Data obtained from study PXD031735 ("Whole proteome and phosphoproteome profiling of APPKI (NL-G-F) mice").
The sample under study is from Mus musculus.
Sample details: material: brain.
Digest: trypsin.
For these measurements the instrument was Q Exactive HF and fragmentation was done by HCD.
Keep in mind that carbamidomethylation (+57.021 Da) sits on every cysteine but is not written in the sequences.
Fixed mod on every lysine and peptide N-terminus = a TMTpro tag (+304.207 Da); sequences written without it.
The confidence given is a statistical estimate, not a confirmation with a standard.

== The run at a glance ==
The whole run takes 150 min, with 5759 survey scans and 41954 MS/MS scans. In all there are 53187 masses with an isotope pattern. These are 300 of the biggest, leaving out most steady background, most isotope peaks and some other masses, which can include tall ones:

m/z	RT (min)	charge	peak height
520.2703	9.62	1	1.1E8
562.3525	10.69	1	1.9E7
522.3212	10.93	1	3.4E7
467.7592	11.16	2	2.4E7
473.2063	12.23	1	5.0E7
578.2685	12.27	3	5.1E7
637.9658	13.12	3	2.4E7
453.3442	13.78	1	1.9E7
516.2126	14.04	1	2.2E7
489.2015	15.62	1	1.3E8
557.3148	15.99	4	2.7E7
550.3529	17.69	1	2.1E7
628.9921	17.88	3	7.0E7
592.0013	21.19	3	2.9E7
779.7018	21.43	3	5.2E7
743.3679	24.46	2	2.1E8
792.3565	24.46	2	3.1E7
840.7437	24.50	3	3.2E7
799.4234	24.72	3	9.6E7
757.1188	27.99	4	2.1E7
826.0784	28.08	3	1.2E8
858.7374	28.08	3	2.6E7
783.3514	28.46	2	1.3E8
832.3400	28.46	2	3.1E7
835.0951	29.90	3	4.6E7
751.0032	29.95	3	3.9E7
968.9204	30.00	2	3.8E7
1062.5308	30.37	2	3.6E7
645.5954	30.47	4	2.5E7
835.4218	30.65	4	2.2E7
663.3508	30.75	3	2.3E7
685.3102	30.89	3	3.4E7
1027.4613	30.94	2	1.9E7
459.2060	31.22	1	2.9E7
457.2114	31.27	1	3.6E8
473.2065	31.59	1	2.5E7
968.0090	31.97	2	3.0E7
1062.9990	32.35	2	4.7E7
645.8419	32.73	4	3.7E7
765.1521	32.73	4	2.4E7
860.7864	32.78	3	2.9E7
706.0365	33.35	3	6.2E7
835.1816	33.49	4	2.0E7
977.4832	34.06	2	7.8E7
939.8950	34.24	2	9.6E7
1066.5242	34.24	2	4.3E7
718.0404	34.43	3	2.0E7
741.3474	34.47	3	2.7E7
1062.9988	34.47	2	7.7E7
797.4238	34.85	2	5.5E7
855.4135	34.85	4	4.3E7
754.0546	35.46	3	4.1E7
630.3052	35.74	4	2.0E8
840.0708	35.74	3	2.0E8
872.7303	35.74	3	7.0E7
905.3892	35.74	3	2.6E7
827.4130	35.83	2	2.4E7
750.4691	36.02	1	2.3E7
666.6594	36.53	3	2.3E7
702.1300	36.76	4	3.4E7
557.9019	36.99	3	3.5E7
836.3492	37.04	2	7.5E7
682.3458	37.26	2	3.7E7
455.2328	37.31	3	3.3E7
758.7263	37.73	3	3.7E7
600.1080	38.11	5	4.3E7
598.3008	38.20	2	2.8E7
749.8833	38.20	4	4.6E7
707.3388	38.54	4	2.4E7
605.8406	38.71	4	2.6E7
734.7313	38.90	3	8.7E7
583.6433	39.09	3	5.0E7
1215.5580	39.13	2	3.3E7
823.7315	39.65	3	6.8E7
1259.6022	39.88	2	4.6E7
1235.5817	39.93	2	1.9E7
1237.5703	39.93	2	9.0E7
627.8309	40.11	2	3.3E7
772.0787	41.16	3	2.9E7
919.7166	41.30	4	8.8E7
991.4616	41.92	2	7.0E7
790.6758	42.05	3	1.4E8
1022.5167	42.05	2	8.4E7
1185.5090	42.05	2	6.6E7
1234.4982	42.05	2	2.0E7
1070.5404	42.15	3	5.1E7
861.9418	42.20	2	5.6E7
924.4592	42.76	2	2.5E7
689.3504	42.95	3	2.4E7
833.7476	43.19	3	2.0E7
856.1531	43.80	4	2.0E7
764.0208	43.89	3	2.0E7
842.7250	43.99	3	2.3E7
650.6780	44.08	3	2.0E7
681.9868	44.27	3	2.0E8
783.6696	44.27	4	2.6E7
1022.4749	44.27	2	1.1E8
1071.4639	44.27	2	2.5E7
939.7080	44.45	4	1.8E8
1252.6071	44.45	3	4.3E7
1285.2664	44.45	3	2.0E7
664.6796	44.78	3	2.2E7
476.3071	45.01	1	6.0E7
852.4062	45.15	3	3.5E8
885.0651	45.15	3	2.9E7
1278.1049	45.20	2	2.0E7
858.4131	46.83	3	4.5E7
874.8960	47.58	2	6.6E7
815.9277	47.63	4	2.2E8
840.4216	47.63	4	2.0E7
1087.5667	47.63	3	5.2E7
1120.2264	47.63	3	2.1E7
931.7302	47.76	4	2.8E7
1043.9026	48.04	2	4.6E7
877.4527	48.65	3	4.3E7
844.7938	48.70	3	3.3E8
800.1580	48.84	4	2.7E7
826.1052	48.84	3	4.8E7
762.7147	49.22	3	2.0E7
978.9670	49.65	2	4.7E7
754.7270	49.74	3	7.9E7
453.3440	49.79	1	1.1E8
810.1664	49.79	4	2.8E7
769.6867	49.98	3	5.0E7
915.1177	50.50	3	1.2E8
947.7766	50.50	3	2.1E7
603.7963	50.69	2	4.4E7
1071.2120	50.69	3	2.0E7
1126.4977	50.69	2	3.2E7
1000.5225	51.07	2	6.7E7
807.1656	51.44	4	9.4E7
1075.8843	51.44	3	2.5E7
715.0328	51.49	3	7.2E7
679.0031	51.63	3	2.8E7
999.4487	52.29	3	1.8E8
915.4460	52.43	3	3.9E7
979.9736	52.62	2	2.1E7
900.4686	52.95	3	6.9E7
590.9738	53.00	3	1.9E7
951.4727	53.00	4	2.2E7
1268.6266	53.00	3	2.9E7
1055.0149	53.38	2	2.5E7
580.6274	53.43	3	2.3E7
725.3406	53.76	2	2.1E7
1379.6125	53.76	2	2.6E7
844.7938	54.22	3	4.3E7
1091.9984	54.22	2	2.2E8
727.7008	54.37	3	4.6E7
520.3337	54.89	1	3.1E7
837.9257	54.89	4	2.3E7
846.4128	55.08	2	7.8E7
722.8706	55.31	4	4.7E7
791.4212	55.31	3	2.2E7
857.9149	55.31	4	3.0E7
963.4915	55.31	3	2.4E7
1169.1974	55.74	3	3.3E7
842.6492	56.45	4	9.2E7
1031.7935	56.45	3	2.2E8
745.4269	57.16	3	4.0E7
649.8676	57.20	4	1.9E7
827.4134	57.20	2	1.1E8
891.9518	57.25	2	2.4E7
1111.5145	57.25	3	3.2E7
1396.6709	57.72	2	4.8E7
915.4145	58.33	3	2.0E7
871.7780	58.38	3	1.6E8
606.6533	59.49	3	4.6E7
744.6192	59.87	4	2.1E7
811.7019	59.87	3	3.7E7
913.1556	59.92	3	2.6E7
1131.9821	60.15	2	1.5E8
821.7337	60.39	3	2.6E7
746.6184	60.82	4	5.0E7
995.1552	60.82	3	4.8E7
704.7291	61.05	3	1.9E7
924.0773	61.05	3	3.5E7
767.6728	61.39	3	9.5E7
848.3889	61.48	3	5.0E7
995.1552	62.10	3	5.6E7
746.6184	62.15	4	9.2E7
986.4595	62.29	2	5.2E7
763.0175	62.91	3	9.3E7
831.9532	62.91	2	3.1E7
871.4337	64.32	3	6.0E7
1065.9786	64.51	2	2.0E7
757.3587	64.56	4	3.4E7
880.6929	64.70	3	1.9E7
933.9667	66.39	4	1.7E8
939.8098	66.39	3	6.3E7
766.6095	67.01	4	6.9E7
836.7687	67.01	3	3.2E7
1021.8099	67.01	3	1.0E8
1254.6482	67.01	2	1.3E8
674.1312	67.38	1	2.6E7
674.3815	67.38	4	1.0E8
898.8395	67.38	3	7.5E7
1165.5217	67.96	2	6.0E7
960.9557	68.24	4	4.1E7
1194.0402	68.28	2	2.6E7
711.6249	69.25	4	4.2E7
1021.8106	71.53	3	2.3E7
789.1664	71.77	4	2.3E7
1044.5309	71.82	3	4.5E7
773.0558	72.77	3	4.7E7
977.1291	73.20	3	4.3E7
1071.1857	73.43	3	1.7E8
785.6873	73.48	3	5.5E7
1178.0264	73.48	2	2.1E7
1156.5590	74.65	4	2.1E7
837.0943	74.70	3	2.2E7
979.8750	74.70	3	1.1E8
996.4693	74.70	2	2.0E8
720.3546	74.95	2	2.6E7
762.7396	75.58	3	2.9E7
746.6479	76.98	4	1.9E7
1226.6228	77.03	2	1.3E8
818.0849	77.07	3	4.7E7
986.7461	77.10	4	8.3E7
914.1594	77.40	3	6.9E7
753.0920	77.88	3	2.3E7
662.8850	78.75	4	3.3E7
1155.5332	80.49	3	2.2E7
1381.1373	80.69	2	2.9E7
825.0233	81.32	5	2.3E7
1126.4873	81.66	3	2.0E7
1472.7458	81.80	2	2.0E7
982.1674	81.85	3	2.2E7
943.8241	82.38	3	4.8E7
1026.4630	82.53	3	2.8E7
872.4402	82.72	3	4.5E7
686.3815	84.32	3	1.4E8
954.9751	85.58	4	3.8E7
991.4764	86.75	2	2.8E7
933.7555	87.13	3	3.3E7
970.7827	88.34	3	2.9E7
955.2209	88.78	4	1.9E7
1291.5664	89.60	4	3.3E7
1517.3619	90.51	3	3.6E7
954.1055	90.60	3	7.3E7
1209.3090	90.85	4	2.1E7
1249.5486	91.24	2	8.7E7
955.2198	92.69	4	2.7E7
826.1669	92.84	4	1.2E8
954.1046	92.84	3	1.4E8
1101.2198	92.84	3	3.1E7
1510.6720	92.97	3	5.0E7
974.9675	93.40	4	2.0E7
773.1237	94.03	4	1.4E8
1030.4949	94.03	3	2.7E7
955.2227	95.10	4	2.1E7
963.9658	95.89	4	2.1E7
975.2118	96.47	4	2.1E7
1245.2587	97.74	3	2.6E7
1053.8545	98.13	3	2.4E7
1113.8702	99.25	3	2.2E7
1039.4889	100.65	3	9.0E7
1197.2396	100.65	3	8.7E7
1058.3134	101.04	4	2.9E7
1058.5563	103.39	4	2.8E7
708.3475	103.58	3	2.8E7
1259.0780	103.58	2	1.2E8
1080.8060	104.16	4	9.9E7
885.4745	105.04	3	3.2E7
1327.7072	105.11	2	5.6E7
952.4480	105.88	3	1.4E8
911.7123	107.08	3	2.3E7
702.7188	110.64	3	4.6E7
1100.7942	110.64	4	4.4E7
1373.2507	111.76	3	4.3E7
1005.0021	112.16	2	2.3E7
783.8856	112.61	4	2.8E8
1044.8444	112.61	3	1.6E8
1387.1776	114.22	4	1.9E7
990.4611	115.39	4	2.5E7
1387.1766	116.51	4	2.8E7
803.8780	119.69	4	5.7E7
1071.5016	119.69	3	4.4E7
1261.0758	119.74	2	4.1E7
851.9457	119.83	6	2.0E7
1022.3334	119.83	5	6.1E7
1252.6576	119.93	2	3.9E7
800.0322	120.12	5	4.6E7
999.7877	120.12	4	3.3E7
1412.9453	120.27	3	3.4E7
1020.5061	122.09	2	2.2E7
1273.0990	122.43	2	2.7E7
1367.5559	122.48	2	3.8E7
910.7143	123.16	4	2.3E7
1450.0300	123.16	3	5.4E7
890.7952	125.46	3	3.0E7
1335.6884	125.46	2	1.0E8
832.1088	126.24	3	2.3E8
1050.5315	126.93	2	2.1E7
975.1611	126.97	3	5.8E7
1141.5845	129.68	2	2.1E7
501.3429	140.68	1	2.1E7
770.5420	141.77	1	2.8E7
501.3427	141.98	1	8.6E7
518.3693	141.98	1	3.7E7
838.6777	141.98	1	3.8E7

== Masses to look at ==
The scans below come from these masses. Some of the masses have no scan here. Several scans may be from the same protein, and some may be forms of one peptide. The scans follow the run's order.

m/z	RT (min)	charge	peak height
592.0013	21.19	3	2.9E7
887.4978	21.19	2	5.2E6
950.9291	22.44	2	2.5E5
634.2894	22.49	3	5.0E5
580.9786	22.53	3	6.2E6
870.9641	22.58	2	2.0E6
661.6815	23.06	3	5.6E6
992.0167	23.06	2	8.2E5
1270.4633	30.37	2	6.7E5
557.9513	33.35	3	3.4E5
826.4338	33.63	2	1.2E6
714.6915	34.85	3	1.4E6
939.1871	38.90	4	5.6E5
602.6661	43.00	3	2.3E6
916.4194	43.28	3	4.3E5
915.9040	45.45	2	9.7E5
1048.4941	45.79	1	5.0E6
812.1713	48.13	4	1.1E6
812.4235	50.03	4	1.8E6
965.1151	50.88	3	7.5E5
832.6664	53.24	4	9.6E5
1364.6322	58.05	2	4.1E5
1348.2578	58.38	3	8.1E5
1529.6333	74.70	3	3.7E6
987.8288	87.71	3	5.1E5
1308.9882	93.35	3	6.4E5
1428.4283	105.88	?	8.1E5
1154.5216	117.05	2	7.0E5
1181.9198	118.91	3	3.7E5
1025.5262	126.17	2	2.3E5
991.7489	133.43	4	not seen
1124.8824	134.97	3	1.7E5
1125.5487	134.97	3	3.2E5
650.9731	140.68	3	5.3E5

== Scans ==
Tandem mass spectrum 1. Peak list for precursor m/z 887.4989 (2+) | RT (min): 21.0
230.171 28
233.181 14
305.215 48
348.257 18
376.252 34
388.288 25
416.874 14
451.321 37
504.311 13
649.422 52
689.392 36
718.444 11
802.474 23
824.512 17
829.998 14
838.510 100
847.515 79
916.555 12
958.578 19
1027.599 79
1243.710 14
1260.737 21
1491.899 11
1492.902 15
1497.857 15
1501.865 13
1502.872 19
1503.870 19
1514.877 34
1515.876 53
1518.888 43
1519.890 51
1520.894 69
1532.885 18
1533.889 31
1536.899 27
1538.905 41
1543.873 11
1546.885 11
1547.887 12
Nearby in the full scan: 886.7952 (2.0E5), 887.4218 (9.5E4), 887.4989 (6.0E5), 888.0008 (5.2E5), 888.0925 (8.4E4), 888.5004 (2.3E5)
Match: AQGQIRS(ph)PTK (confidence 0.99)
Labelled peaks: precursor-H3PO4^2 838.510, b7-H3PO4 1027.599, y3 649.422, intact tag 305.215, y1 451.321, b4 689.392, b1 376.252, b5 802.474, b6 958.578, a1 348.257, b2 504.311, y4-H3PO4 718.444

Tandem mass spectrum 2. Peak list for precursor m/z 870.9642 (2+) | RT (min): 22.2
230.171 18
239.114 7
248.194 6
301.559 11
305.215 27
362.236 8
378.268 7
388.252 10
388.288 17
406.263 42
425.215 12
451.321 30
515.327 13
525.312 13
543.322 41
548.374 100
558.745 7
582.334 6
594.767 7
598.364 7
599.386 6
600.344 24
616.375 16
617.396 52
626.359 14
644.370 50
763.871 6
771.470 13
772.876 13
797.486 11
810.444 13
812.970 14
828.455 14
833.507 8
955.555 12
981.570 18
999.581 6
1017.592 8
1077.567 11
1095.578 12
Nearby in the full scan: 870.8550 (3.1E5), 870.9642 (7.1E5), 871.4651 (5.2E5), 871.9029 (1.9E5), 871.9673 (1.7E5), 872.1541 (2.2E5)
Match: THTPSPTS(ph)PK (confidence 0.85); alternatively THTPS(ph)PTSPK (confidence 0.10)
Labelled peaks for the leading candidate: y2 548.374, y3-H3PO4 617.396, b3 644.370, b1 406.263, b2 543.322, y1 451.321, intact tag 305.215, a3 616.375, b3-H2O 626.359, b5 828.455, b5-H2O 810.444, b2-H2O 525.312, a2 515.327, b8-H3PO4 1095.578, a1 378.268, int(HT) 239.114, y7-H3PO4 999.581

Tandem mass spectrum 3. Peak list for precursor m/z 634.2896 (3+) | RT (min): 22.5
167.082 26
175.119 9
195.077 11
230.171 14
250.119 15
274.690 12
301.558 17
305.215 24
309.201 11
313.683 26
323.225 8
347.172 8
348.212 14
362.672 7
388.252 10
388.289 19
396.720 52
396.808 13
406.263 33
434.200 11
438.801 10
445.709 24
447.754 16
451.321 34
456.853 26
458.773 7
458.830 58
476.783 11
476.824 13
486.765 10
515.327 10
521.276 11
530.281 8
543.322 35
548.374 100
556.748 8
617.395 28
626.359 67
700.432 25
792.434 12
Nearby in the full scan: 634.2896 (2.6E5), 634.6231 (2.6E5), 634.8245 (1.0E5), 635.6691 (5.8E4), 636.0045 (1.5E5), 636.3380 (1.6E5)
Against scan 2, the neutral mass is about 159.93 Da heavier. Recurring here: that scan's b1, b2, y1 and y2.
Match: THT(ph)PS(ph)PTS(ph)PK (confidence 0.98)
Labelled peaks: y2 548.374, b3-H3PO4 626.359, b2 543.322, y1 451.321, b1 406.263, y3-H3PO4 617.395, b3-H3PO4^2 313.683, b5-H3PO4^2 445.709, intact tag 305.215, y2^2 274.690, y3-H3PO4^2 309.201, a2 515.327, b3^2 362.672

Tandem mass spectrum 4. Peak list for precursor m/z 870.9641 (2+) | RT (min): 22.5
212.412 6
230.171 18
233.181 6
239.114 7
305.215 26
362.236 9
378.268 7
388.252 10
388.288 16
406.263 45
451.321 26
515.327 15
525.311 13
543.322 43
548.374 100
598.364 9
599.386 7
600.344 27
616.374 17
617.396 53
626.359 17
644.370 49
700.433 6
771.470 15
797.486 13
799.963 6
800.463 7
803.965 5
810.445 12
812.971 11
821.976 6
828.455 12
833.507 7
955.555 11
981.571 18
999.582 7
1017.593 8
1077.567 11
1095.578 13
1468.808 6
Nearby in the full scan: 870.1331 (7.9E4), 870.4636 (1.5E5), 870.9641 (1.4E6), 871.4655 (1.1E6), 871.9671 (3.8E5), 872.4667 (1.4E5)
Same precursor as scan 2 and at about the same time. Shared peaks include scan 2's b1, b2, b3, b5, y1 and y2.
Match: THTPSPTS(ph)PK (confidence 0.85); alternatively THTPS(ph)PTSPK (confidence 0.10)
Labelled peaks for the leading candidate: y2 548.374, y3-H3PO4 617.396, b3 644.370, b1 406.263, b2 543.322, intact tag 305.215, y1 451.321, a3 616.374, b3-H2O 626.359, a2 515.327, b8-H3PO4 1095.578, b2-H2O 525.311, b5 828.455, b5-H2O 810.445, a5 800.463, a1 378.268, int(HT) 239.114, y7-H3PO4 999.582, precursor-H3PO4^2 821.976

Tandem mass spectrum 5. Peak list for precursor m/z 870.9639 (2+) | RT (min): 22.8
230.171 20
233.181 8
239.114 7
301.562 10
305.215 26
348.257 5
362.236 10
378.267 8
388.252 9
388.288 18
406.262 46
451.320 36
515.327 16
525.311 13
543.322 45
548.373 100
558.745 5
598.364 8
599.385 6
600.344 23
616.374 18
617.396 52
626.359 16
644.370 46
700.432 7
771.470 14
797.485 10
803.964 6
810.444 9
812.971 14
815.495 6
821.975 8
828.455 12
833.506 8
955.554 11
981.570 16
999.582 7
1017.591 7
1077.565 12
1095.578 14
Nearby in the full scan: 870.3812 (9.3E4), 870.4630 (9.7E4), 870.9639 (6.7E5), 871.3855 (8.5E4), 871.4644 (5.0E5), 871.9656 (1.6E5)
Same precursor as scan 4 and at about the same time. Recurring here: that scan's b1, b2, b3, b5, y1 and y2.
Match: THTPSPTS(ph)PK (confidence 0.90)
Labelled peaks: y2 548.373, y3-H3PO4 617.396, b3 644.370, b1 406.262, b2 543.322, y1 451.320, intact tag 305.215, a3 616.374, a2 515.327, b3-H2O 626.359, b8-H3PO4 1095.578, b2-H2O 525.311, b5 828.455, b5-H2O 810.444, precursor-H3PO4^2 821.975, a1 378.267, int(HT) 239.114, y7-H3PO4 999.582, y5-H3PO4 815.495

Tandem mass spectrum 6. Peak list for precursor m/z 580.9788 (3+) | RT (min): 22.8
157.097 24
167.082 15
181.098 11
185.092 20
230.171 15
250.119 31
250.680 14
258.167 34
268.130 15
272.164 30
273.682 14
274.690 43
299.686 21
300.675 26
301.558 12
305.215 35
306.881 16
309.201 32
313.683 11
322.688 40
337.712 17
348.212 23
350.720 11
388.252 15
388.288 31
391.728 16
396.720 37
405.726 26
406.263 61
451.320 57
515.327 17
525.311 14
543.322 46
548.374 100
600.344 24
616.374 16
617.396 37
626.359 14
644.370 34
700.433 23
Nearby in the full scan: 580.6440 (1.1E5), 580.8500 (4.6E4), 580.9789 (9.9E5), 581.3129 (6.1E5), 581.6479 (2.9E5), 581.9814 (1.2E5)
Same neutral mass as scan 2, at another charge. The peaks in common include scan 2's b1, b2, b3, y1 and y2.
Match: THTPSPTS(ph)PK (confidence 0.85); alternatively THTPS(ph)PTSPK (confidence 0.10)
Labelled peaks for the leading candidate: y2 548.374, b1 406.263, y1 451.320, b2 543.322, y2^2 274.690, b3^2 322.688, y3-H3PO4 617.396, intact tag 305.215, b3 644.370, y3-H3PO4^2 309.201, b2^2 272.164, b5-H2O^2 405.726, int(PS-CO) 157.097, int(PS) 185.092, a2 515.327, a3 616.374, int(PS-H2O) 167.082, b3-H2O 626.359, b2-H2O 525.311, b3-H2O^2 313.683

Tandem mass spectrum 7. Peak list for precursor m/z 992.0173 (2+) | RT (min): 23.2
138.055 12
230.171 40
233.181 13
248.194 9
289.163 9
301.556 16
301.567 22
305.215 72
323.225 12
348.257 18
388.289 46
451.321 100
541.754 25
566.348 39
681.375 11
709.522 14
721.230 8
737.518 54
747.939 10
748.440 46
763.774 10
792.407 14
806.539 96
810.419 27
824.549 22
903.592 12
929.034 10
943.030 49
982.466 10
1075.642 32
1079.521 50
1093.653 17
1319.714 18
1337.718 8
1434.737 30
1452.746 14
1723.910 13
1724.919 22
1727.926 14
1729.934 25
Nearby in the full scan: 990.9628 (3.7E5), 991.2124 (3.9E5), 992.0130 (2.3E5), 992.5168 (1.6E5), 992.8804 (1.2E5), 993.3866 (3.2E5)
Match: KS(ph)PGDEDDK (confidence 0.99)
Labelled peaks: y1 451.321, b2-H3PO4 806.539, intact tag 305.215, b1 737.518, y7 1079.521, precursor-H3PO4^2 943.030, y2 566.348, b5-H3PO4 1075.642, b8-H3PO4 1434.737, y4 810.419, b7-H3PO4 1319.714, a1 709.522, y4-H2O 792.407, b3-H3PO4 903.592, y3 681.375, y6 982.466

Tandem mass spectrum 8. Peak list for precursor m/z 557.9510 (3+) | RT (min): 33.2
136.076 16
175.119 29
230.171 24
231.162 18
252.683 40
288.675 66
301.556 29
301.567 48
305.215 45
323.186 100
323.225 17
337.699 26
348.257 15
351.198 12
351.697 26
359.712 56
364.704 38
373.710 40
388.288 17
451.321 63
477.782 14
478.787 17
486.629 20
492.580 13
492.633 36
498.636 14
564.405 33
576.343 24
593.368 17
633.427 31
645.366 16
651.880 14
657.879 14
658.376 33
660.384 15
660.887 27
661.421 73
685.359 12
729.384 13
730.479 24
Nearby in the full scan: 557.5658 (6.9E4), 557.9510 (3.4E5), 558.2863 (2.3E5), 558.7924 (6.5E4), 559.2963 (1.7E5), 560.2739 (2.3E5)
Match: RDS(ph)TPS(ph)LK (confidence 0.95); alternatively RDST(ph)PS(ph)LK (confidence 0.05)
Labelled peaks for the leading candidate: b3-H3PO4^2 323.186, b2^2 288.675, y1 451.321, intact tag 305.215, b4-H3PO4^2 373.710, y2 564.405, y3-H3PO4 633.427, b2 576.343, y4-H3PO4 730.479, b1^2 231.162, b3-H3PO4 645.366

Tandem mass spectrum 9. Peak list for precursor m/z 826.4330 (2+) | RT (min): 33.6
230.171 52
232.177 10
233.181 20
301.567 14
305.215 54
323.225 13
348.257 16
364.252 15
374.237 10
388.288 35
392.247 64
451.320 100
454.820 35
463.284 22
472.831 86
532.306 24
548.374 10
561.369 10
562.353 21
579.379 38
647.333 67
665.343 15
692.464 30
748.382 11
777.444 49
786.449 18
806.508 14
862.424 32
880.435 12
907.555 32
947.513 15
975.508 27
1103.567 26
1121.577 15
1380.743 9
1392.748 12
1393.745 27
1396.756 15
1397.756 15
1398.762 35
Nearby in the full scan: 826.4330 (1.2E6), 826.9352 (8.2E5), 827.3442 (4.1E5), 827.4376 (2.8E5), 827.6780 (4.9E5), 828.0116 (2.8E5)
Match: SAS(ph)DTNLQK (confidence 0.85); alternatively SASDT(ph)NLQK (confidence 0.15)
Labelled peaks for the leading candidate: y1 451.320, b4-H3PO4 647.333, b1 392.247, intact tag 305.215, precursor-H3PO4^2 777.444, y2 579.379, y5 907.555, b6-H3PO4 862.424, y3 692.464, b7-H3PO4 975.508, b8-H3PO4 1103.567, b3-H3PO4 532.306, b2 463.284, y2-NH3 562.353, a1 364.252, y4 806.508, b5-H3PO4 748.382, y2-H2O 561.369

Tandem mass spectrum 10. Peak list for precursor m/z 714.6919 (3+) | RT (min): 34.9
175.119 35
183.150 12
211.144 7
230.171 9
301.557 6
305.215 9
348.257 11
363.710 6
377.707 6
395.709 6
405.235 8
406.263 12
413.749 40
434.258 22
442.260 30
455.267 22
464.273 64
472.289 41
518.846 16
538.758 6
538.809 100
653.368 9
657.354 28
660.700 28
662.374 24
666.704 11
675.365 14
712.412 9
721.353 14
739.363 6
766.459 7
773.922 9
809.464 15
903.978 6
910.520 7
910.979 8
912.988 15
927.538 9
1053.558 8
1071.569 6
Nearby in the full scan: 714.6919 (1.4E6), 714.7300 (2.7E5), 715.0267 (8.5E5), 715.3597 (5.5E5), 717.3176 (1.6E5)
Match: EM(ox)GT(ph)PLADTPTRPVTR (confidence 0.85)
Labelled peaks: y8^2 464.273, y4 472.289, y7^2 413.749, y1 175.119, y12^2 662.374, b1 434.258, y7-NH3 809.464, b4-H3PO4 721.353, int(PL-CO) 183.150, a1 406.263, y6-NH3 712.412, y12-H2O^2 653.368, y8 927.538, intact tag 305.215, y7-NH3^2 405.235, y8-NH3 910.520, int(PL) 211.144

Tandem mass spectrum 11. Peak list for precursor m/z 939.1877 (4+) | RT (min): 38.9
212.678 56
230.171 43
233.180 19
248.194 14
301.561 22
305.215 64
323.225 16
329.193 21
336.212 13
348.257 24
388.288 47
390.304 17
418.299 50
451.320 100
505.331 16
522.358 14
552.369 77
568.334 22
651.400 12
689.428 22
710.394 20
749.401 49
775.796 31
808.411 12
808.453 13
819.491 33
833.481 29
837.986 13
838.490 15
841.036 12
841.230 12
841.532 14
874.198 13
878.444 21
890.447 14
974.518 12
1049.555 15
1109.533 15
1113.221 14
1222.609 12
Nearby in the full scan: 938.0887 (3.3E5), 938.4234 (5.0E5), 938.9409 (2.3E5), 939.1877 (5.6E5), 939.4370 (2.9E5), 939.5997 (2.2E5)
Match: ISEDESSGLSHKS(ph)GSGEM(ox)T(ph)SEGSHTK with an M+1 precursor (confidence 0.25); alternatively ISEDESSGLSHKS(ph)GS(ph)GEM(ox)TSEGSHTK with an M+1 precursor (confidence 0.20); alternatively ISEDESSGLS(ph)HKSGSGEM(ox)T(ph)SEGSHTK with an M+1 precursor (confidence 0.15); alternatively ISEDESSGLS(ph)HKSGS(ph)GEM(ox)TSEGSHTK with an M+1 precursor (confidence 0.15)
Labelled peaks for the leading candidate: y1 451.320, y2 552.369, intact tag 305.215, b1 418.299, b4 749.401, y5 833.481, y3 689.428, b5 878.444, a1 390.304, b2 505.331, b8 1109.533, y7 1049.555, y3-H2O^2 336.212, b9 1222.609, b13-H3PO4^2 974.518

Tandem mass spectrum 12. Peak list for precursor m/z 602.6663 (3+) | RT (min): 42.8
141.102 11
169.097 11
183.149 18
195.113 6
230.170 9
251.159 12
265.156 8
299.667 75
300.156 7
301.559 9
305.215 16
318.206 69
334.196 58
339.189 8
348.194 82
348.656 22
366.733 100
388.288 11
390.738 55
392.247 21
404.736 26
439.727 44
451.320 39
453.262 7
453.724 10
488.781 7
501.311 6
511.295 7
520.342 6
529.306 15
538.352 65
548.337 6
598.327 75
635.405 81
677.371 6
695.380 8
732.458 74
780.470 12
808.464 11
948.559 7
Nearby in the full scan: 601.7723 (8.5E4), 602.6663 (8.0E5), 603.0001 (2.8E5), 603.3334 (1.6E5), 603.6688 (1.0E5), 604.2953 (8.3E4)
Match: SHS(ph)PLPAPPSK (confidence 0.99)
Labelled peaks: y4^2 366.733, b4-H3PO4^2 348.194, y3 635.405, b3-H3PO4^2 299.667, b3-H3PO4 598.327, y4 732.458, y3^2 318.206, y2 538.352, y1 451.320, b5-H3PO4^2 404.736, b3^2 348.656, b1 392.247, intact tag 305.215, b2 529.306, int(PA-CO) 141.102, b5-H3PO4 808.464, int(PA) 169.097, b5^2 453.724, b2^2 265.156, b4-H3PO4 695.380, b7-H3PO4^2 488.781, b2-H2O 511.295, b6-H3PO4^2 453.262, a2 501.311, y2-H2O 520.342, int(PP) 195.113

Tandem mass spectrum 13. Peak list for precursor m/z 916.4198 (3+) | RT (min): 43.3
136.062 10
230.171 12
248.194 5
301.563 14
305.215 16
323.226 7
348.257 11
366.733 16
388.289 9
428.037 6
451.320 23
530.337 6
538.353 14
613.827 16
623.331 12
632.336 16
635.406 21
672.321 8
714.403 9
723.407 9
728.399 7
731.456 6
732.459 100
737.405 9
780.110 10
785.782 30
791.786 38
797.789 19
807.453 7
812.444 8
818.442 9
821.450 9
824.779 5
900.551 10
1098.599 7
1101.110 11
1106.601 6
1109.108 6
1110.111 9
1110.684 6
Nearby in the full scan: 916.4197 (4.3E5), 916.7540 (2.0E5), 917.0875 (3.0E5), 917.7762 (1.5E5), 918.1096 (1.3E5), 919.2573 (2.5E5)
Match: S(ph)RSQS(ph)RS(ph)HS(ph)PLPAPPSK (confidence 0.25); alternatively S(ph)RS(ph)QSRS(ph)HS(ph)PLPAPPSK (confidence 0.25); alternatively S(ph)RS(ph)QS(ph)RSHS(ph)PLPAPPSK (confidence 0.25); alternatively SRS(ph)QS(ph)RS(ph)HS(ph)PLPAPPSK (confidence 0.10)
Labelled peaks for the leading candidate: y4 732.459, y1 451.320, y3 635.406, intact tag 305.215, y4^2 366.733, y2 538.353, y6 900.551, b2-H3PO4 530.337, y8 1110.684

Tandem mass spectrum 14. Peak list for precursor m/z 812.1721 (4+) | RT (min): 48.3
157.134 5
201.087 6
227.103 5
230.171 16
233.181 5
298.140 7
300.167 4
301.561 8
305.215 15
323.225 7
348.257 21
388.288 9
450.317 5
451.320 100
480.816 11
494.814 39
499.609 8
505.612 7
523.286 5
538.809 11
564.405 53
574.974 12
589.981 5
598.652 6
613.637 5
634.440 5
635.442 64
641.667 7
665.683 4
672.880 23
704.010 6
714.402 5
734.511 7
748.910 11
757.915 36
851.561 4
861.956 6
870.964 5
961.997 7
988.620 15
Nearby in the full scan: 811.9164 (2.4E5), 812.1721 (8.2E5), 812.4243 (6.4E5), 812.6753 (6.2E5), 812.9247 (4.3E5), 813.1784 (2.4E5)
Match: KNHPGSDTS(ph)PEAEASSGGGGVALK (confidence 0.55); alternatively KNHPGSDT(ph)SPEAEASSGGGGVALK (confidence 0.30)
Labelled peaks for the leading candidate: y1 451.320, y3 635.442, y2 564.405, b3^2 494.814, b9-H3PO4^2 757.915, b7^2 672.880, intact tag 305.215, b3 988.620, int(PEA) 298.140, y4 734.511, b14^3 704.010, int(EA) 201.087, b8-H2O^2 714.402, int(PE) 227.103, b11-H3PO4^2 870.964, b11^3 613.637, b2 851.561

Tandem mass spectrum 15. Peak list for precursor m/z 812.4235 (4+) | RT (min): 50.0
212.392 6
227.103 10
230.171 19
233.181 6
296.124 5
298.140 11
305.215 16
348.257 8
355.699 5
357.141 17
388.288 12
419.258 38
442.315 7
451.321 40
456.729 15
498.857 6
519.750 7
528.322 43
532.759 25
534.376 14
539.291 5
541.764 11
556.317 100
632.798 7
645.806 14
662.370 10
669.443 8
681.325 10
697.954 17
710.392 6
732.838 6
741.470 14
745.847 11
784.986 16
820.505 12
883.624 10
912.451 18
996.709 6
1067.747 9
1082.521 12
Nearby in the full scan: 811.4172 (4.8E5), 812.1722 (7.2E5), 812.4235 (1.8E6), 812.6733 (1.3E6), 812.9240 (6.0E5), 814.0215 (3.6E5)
Match: NHPGSDTS(ph)PEAEASSGGGGVALKK with an M+1 precursor (confidence 0.85); alternatively NHPGSDT(ph)SPEAEASSGGGGVALKK with an M+1 precursor (confidence 0.10)
Labelled peaks for the leading candidate: b2 556.317, a2 528.322, y1 451.321, b1 419.258, b6 912.451, int(PGSD) 357.141, y9^2 697.954, intact tag 305.215, y11^2 784.986, b6^2 456.729, y10^2 741.470, y4^2 534.376, b8-H3PO4 1082.521, y12^2 820.505, int(PEA) 298.140, b8-H3PO4^2 541.764, y2 883.624, int(PE) 227.103, y4 1067.747, y8^2 669.443, y2^2 442.315, y3^2 498.857, y3 996.709, b4 710.392, b4^2 355.699, b2-NH3 539.291

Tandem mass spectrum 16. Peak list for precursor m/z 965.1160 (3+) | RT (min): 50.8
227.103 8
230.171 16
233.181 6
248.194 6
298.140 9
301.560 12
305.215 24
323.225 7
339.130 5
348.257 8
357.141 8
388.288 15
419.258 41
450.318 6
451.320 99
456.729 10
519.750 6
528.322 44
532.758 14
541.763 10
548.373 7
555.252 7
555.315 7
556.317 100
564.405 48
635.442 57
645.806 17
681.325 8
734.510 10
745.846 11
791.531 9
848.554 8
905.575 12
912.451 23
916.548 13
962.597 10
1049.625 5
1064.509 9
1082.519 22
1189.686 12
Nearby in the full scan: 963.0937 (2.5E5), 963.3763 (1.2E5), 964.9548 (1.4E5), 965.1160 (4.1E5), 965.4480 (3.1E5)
Match: NHPGSDTS(ph)PEAEAS(ph)SGGGGVALK (confidence 0.75); alternatively NHPGSDT(ph)SPEAEAS(ph)SGGGGVALK (confidence 0.15); alternatively NHPGSDTS(ph)PEAEASS(ph)GGGGVALK (confidence 0.05)
Labelled peaks for the leading candidate: b2 556.317, y1 451.320, y3 635.442, y2 564.405, a2 528.322, b1 419.258, intact tag 305.215, b6 912.451, b8-H3PO4 1082.519, y11-H3PO4 1189.686, y7 905.575, y4 734.510, y8 962.597, b8-H3PO4^2 541.763, b6^2 456.729, y5 791.531, int(PEA) 298.140, int(PE) 227.103, int(PGSD) 357.141, y6 848.554, y9 1049.625

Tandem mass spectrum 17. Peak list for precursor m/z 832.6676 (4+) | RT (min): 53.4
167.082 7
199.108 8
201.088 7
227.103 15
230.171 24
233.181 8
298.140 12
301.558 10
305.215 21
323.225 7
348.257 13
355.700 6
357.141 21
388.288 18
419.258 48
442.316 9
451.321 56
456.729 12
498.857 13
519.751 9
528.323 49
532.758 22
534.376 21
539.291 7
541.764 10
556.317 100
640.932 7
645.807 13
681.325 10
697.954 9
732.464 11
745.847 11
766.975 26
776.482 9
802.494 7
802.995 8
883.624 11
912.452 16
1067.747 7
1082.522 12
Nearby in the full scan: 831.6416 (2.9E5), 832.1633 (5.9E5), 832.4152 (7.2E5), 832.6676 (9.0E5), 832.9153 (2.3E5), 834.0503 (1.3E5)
Match: NHPGSDTS(ph)PEAEASS(ph)GGGGVALKK with an M+2 precursor (confidence 0.75); alternatively NHPGSDTS(ph)PEAEAS(ph)SGGGGVALKK with an M+2 precursor (confidence 0.10); alternatively NHPGSDT(ph)SPEAEASS(ph)GGGGVALKK with an M+2 precursor (confidence 0.10)
Labelled peaks for the leading candidate: b2 556.317, y1 451.321, a2 528.323, b1 419.258, y4^2 534.376, intact tag 305.215, int(PGSD) 357.141, b6 912.452, int(PE) 227.103, y3^2 498.857, int(PEA) 298.140, b6^2 456.729, b8-H3PO4 1082.522, y2 883.624, y10-H3PO4^2 732.464, b8-H3PO4^2 541.764, y2^2 442.316, y9^2 697.954, int(PE-CO) 199.108, y7^2 640.932, y4 1067.747, int(EA) 201.088, b2-NH3 539.291, b4^2 355.700

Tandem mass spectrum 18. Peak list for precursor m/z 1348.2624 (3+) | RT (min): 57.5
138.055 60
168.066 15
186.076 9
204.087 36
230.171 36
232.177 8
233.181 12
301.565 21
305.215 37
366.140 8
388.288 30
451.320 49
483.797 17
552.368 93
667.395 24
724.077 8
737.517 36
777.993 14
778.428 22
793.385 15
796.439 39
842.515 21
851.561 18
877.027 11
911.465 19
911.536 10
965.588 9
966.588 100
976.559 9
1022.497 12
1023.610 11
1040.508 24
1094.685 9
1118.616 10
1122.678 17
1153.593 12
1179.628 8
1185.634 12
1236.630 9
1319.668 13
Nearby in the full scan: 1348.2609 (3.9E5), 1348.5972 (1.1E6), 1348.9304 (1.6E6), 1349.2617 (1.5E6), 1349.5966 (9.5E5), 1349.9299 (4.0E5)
Match: no reliable match

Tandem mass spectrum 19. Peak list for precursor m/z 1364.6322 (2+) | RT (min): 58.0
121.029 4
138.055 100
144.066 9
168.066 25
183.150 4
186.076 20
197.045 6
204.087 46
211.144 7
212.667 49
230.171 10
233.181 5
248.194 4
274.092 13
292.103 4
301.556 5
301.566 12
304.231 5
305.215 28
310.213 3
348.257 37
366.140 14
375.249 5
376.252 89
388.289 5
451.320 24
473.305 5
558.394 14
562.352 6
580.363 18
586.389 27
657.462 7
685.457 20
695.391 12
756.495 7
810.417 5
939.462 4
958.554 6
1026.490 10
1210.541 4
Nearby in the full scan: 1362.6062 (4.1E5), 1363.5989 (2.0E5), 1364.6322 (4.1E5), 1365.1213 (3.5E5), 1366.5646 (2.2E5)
Match: APLVASDSSSSGGS(ph)DSEDDEK (confidence 0.50); alternatively APLVASDSSSS(ph)GGSDSEDDEK (confidence 0.10); alternatively APLVASDS(ph)SSSGGSDSEDDEK (confidence 0.10); alternatively APLVASDSSS(ph)SGGSDSEDDEK (confidence 0.10)
Labelled peaks for the leading candidate: b1 376.252, a1 348.257, intact tag 305.215, b3 586.389, y1 451.320, b4 685.457, y2 580.363, a3 558.394, y3 695.391, y6 1026.490, b5 756.495, int(PL) 211.144, a4 657.462, b7 958.554, y2-H2O 562.352, y4 810.417, b2 473.305, y8-H3PO4 1210.541, int(PL-CO) 183.150, y5 939.462, int(PLV) 310.213

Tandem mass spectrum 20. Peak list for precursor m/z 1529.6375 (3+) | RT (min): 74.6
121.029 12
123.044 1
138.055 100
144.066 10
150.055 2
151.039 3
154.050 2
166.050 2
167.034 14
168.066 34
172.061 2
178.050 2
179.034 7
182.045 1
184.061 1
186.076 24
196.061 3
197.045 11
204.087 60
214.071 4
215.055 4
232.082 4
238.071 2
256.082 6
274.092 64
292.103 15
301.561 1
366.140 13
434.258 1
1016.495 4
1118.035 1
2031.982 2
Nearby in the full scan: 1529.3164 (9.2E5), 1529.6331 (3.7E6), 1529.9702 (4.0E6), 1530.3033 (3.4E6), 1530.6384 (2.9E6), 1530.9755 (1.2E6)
Match: unknown

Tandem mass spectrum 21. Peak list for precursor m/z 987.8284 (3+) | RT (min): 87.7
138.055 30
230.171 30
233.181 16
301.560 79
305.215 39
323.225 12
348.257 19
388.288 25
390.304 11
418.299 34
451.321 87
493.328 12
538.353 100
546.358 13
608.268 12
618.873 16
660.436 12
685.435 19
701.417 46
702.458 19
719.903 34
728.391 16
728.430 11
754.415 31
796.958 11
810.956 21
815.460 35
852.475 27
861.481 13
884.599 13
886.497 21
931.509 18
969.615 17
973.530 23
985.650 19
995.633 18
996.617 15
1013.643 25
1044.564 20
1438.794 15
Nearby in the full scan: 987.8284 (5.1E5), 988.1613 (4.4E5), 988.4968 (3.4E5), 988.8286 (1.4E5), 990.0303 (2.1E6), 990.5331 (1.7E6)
Match: LQRPLTPGS(ph)SDS(ph)LTASANYSK (confidence 0.45); alternatively LQRPLTPGS(ph)SDSLT(ph)ASANYSK (confidence 0.45)
Labelled peaks for the leading candidate: y2 538.353, y1 451.321, y3 701.417, intact tag 305.215, y4 815.460, b1 418.299, b11-H3PO4^2 719.903, b6 1013.643, y6 973.530, y5 886.497, y7 1044.564, b3 702.458, b3-NH3 685.435, a6 985.650, b6-H2O 995.633, b9-H3PO4^2 618.873, b11-H3PO4 1438.794, b6-NH3 996.617, b2 546.358, a1 390.304

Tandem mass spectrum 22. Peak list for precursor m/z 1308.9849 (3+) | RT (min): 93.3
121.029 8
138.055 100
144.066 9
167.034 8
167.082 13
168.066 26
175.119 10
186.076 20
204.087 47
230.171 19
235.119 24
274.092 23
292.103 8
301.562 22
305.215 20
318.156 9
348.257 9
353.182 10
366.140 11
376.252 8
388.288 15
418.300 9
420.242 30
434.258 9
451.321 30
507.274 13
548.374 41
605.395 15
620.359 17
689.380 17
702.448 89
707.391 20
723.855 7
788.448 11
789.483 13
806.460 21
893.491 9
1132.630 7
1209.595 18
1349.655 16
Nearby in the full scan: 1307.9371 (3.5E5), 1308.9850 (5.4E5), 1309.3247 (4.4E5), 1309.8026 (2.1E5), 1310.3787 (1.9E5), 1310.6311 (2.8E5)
Match: DSLSVSSNDAS(ph)PPASVASLQPHM(ox)IGAQSSPGPK with an M+1 precursor (confidence 0.80)
Labelled peaks: y4 702.448, y2 548.374, b1 420.242, y1 451.321, int(PH) 235.119, b5 806.460, b4 707.391, intact tag 305.215, b9 1209.595, b4-H2O 689.380, b3 620.359, b11-H3PO4 1349.655, y3 605.395, b2 507.274, y5 789.483, b5-H2O 788.448, int(PPAS) 353.182, b6 893.491, y9 1132.630

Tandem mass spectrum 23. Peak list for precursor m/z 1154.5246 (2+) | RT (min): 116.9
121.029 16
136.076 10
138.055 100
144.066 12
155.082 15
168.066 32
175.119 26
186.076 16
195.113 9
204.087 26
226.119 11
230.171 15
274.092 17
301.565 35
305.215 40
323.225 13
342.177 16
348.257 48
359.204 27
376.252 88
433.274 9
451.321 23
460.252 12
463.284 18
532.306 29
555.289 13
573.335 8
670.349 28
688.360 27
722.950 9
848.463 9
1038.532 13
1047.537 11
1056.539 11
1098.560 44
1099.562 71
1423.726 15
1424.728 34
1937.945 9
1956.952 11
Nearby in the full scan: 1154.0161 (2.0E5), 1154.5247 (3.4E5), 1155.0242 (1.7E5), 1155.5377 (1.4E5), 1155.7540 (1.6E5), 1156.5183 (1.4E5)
Match: ASS(ph)SS(ph)PLDYSFQLTPSR with an M+1 precursor (confidence 0.60); alternatively ASSS(ph)S(ph)PLDYSFQLTPSR with an M+1 precursor (confidence 0.25); alternatively ASS(ph)S(ph)SPLDYSFQLTPSR with an M+1 precursor (confidence 0.10)
Labelled peaks for the leading candidate: b1 376.252, y9+i 1099.562, a1 348.257, y9 1098.560, intact tag 305.215, y12+i 1424.728, b3-H3PO4 532.306, y3 359.204, y1 175.119, b2 463.284, y3-NH3 342.177, y12 1423.726, y4 460.252, Imm-Y 136.076, y7 848.463, y5 573.335

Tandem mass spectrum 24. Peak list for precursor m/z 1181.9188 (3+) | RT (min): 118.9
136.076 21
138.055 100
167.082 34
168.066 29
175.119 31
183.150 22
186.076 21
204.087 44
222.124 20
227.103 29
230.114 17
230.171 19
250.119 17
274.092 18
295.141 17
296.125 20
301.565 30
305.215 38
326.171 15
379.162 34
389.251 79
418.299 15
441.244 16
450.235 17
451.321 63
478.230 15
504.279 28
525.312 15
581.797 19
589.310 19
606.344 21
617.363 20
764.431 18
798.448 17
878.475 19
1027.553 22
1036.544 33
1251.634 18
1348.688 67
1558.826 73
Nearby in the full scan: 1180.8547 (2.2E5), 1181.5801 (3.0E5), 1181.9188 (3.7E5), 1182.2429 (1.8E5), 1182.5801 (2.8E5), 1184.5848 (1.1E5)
Match: M(ox)HSSVTQATQTS(ph)PEVPLPSQSANFLDITR with an M+1 precursor (confidence 0.55); alternatively M(ox)HSSVTQATQT(ph)SPEVPLPSQSANFLDITR with an M+1 precursor (confidence 0.15); alternatively M(ox)HSSVTQAT(ph)QTSPEVPLPSQSANFLDITR with an M+1 precursor (confidence 0.10)
Labelled peaks for the leading candidate: y3 389.251, y14 1558.826, y12 1348.688, intact tag 305.215, y9 1036.544, y1 175.119, y4 504.279, b7-CH4SO 1027.553, y5 617.363, y7 878.475, b8^2 581.797, b2 589.310, y11 1251.634, y6 764.431, b5-CH4SO 798.448, int(PEV) 326.171, b2-CH4SO 525.312

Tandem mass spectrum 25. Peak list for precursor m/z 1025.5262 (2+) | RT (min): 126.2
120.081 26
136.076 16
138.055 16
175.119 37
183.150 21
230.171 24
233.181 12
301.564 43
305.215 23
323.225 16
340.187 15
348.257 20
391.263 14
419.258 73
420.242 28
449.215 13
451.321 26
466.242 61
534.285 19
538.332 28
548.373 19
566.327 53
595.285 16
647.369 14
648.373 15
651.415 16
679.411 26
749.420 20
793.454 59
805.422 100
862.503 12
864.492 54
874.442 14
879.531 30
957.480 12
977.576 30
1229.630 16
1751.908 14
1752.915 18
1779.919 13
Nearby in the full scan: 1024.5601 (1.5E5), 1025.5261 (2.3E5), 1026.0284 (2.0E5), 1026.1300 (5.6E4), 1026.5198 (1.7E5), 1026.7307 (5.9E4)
Match: NFLNALTS(ph)PIEYQR (confidence 0.90); alternatively NFLNALT(ph)SPIEYQR (confidence 0.10)
Labelled peaks for the leading candidate: y6 805.422, b1 419.258, y3 466.242, b4 793.454, b5 864.492, b2 566.327, y1 175.119, b6 977.576, a2 538.332, b3 679.411, Imm-F 120.081, intact tag 305.215, a3 651.415, y4 595.285, Imm-Y 136.076, int(PIE) 340.187, a1 391.263, y7-H3PO4 874.442, y3-NH3 449.215

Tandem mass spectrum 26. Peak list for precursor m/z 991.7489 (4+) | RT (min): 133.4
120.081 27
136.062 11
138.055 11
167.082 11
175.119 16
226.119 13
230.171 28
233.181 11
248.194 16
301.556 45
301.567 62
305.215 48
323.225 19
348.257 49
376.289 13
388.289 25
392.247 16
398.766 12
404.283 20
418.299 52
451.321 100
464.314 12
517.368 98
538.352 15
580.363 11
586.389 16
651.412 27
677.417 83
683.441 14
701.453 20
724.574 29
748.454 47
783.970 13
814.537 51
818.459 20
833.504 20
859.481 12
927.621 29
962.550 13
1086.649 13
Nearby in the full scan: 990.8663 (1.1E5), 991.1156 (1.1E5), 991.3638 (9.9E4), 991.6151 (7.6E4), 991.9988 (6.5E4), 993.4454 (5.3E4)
Match: IVPSLLFNLQHVEEAES(ph)RS(ph)PS(ph)PLQAPEK (confidence 0.85)
Labelled peaks: y1 451.321, b2 517.368, y3 677.417, b1 418.299, b5 814.537, intact tag 305.215, y4 748.454, b6 927.621, Imm-F 120.081, b12^2 833.504, b4 701.453, b4-H2O 683.441, y7 1086.649, b14^2 962.550, b11^2 783.970, y5-NH3 859.481, y2 580.363

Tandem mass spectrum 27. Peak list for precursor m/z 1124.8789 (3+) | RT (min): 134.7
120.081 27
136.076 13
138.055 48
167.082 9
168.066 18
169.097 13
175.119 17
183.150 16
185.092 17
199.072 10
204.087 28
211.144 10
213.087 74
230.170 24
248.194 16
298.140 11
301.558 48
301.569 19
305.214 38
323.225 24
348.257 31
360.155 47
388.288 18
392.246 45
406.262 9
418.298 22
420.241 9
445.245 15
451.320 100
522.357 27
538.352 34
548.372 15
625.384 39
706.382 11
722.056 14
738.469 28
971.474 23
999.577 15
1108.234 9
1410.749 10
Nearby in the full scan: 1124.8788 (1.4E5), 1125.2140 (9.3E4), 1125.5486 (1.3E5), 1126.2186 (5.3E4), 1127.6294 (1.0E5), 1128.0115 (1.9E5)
Match: SPASES(ph)GS(ph)PLLPDFLPAENGGFLSSK (confidence 0.40); alternatively SPAS(ph)ESGS(ph)PLLPDFLPAENGGFLSSK (confidence 0.40); alternatively SPAS(ph)ES(ph)GSPLLPDFLPAENGGFLSSK (confidence 0.05)
Labelled peaks for the leading candidate: y1 451.320, int(PDF) 360.155, b1 392.246, y3 625.384, intact tag 305.214, y2 538.352, y4 738.469, Imm-F 120.081, y7 999.577, int(PAE) 298.140, y11 1410.749

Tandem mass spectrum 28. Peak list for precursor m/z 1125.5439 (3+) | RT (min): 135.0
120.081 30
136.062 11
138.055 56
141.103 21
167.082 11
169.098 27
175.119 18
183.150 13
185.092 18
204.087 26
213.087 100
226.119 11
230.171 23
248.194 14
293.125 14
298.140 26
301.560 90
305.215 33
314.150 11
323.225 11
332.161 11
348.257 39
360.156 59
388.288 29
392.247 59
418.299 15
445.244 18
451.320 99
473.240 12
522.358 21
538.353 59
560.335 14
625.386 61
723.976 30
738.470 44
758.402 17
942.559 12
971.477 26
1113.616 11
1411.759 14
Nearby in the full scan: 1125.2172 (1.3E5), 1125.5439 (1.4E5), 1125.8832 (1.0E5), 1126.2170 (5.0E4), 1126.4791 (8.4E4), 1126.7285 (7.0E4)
Match: SPAS(ph)ES(ph)GSPLLPDFLPAEN(deam)GGFLSSK with an M+1 precursor (confidence 0.40); alternatively SPAS(ph)ESGS(ph)PLLPDFLPAENGGFLSSK with an M+2 precursor (confidence 0.30); alternatively SPASES(ph)GS(ph)PLLPDFLPAENGGFLSSK with an M+2 precursor (confidence 0.15)
Labelled peaks for the leading candidate: y1 451.320, y3 625.386, b1 392.247, y2 538.353, int(PDF) 360.156, y4 738.470, intact tag 305.215, Imm-F 120.081, int(PAE) 298.140, b5-H3PO4 758.402, b3 560.335, int(LPDF) 473.240, y6 942.559

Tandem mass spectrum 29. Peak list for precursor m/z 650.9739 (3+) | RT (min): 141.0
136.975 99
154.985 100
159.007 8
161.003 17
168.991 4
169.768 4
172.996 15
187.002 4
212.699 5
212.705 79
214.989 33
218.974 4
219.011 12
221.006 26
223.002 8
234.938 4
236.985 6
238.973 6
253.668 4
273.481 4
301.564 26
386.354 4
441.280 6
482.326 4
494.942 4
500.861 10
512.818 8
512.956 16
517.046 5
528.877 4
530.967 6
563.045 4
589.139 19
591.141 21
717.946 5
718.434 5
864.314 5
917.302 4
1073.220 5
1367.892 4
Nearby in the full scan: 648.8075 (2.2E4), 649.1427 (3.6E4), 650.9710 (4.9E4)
Match: unassigned

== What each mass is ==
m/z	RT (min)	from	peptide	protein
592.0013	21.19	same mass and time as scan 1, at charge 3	AQGQIRS(ph)PTK	Cap2
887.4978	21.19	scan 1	AQGQIRS(ph)PTK	Cap2
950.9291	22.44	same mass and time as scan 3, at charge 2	THT(ph)PS(ph)PTS(ph)PK	Cap2
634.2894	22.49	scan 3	THT(ph)PS(ph)PTS(ph)PK	Cap2
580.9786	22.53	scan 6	THTPSPTS(ph)PK (site uncertain)	Cap2
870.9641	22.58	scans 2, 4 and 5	THTPSPTS(ph)PK	Cap2
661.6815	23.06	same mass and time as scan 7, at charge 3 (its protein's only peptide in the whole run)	KS(ph)PGDEDDK	Hdgfl3 (rests on one peptide)
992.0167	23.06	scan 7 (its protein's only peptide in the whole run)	KS(ph)PGDEDDK	Hdgfl3 (rests on one peptide)
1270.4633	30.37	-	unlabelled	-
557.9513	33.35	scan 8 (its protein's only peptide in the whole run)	RDS(ph)TPS(ph)LK (site uncertain)	Ldlrap1 (rests on one peptide)
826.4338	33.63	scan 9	SAS(ph)DTNLQK (site uncertain)	Bltp3b
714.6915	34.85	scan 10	EM(ox)GT(ph)PLADTPTRPVTR	Dpysl5
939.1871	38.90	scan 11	ISEDESSGLSHKS(ph)GSGEM(ox)T(ph)SEGSHTK with an M+1 precursor (only a guess)	Bltp3b, if the peptide is right
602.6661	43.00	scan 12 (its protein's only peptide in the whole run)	SHS(ph)PLPAPPSK	Srsf6 (rests on one peptide)
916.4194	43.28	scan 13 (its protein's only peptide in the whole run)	S(ph)RSQS(ph)RS(ph)HS(ph)PLPAPPSK (site uncertain)	Srsf6 (rests on one peptide)
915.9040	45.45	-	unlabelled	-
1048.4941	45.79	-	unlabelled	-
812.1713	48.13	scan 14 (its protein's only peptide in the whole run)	KNHPGSDTS(ph)PEAEASSGGGGVALK (site uncertain)	Slc7a8 (rests on one peptide)
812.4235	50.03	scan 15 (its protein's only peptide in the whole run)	NHPGSDTS(ph)PEAEASSGGGGVALKK with an M+1 precursor (site uncertain)	Slc7a8 (rests on one peptide)
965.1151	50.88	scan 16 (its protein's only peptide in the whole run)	NHPGSDTS(ph)PEAEAS(ph)SGGGGVALK (site uncertain)	Slc7a8 (rests on one peptide)
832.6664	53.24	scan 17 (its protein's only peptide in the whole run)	NHPGSDTS(ph)PEAEASS(ph)GGGGVALKK with an M+2 precursor (site uncertain)	Slc7a8 (rests on one peptide)
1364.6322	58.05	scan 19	APLVASDSSSSGGS(ph)DSEDDEK (uncertain)	Ppp6r2, if the peptide is right
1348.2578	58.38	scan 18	unlabelled	-
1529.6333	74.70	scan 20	unlabelled	-
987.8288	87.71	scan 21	LQRPLTPGS(ph)SDS(ph)LTASANYSK (site uncertain)	Trio
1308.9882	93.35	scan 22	DSLSVSSNDAS(ph)PPASVASLQPHM(ox)IGAQSSPGPK with an M+1 precursor (uncertain)	Trio, if the peptide is right
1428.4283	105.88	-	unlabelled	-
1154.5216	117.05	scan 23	ASS(ph)SS(ph)PLDYSFQLTPSR with an M+1 precursor (site uncertain)	Pak5
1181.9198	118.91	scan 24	M(ox)HSSVTQATQTS(ph)PEVPLPSQSANFLDITR with an M+1 precursor (site uncertain)	Bltp3b
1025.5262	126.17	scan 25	NFLNALTS(ph)PIEYQR (site uncertain)	Trio
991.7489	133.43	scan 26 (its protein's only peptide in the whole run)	IVPSLLFNLQHVEEAES(ph)RS(ph)PS(ph)PLQAPEK	Efr3b (rests on one peptide)
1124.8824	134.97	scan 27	SPASES(ph)GS(ph)PLLPDFLPAENGGFLSSK (site uncertain)	Bltp3b
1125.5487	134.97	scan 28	SPAS(ph)ES(ph)GSPLLPDFLPAEN(deam)GGFLSSK with an M+1 precursor (modification uncertain)	Bltp3b
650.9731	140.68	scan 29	unlabelled	-

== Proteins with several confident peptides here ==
- Scans 1, 2, 3, 4, 5 and 6: 2 peptides of Adenylyl cyclase-associated protein 2 (Cap2, Q9CYT6). These scans cover residues 294-313 of its 476 residues.
- Scans 9, 24, 27 and 28: 3 peptides of Bridge-like lipid transfer protein family member 3B (Bltp3b, A2RSJ4). These scans cover residues 883-908, 950-958 and 1389-1417 of its 1457 residues. Scan 11 may belong here too.
- Scans 12 and 13: 2 peptides of Serine/arginine-rich splicing factor 6 (Srsf6, Q3TWW8). These scans cover residues 295-311 of its 339 residues.
- Scans 14, 15, 16 and 17: 3 peptides of Large neutral amino acids transporter small subunit 2 (Slc7a8, Q9QXW9). These scans cover residues 13-37 of its 531 residues.
- Scans 21 and 25: 2 peptides of Triple functional domain protein (Trio, Q0KL02). These scans cover residues 512-532 and 2275-2288 of its 3102 residues. Scan 22 may belong here too.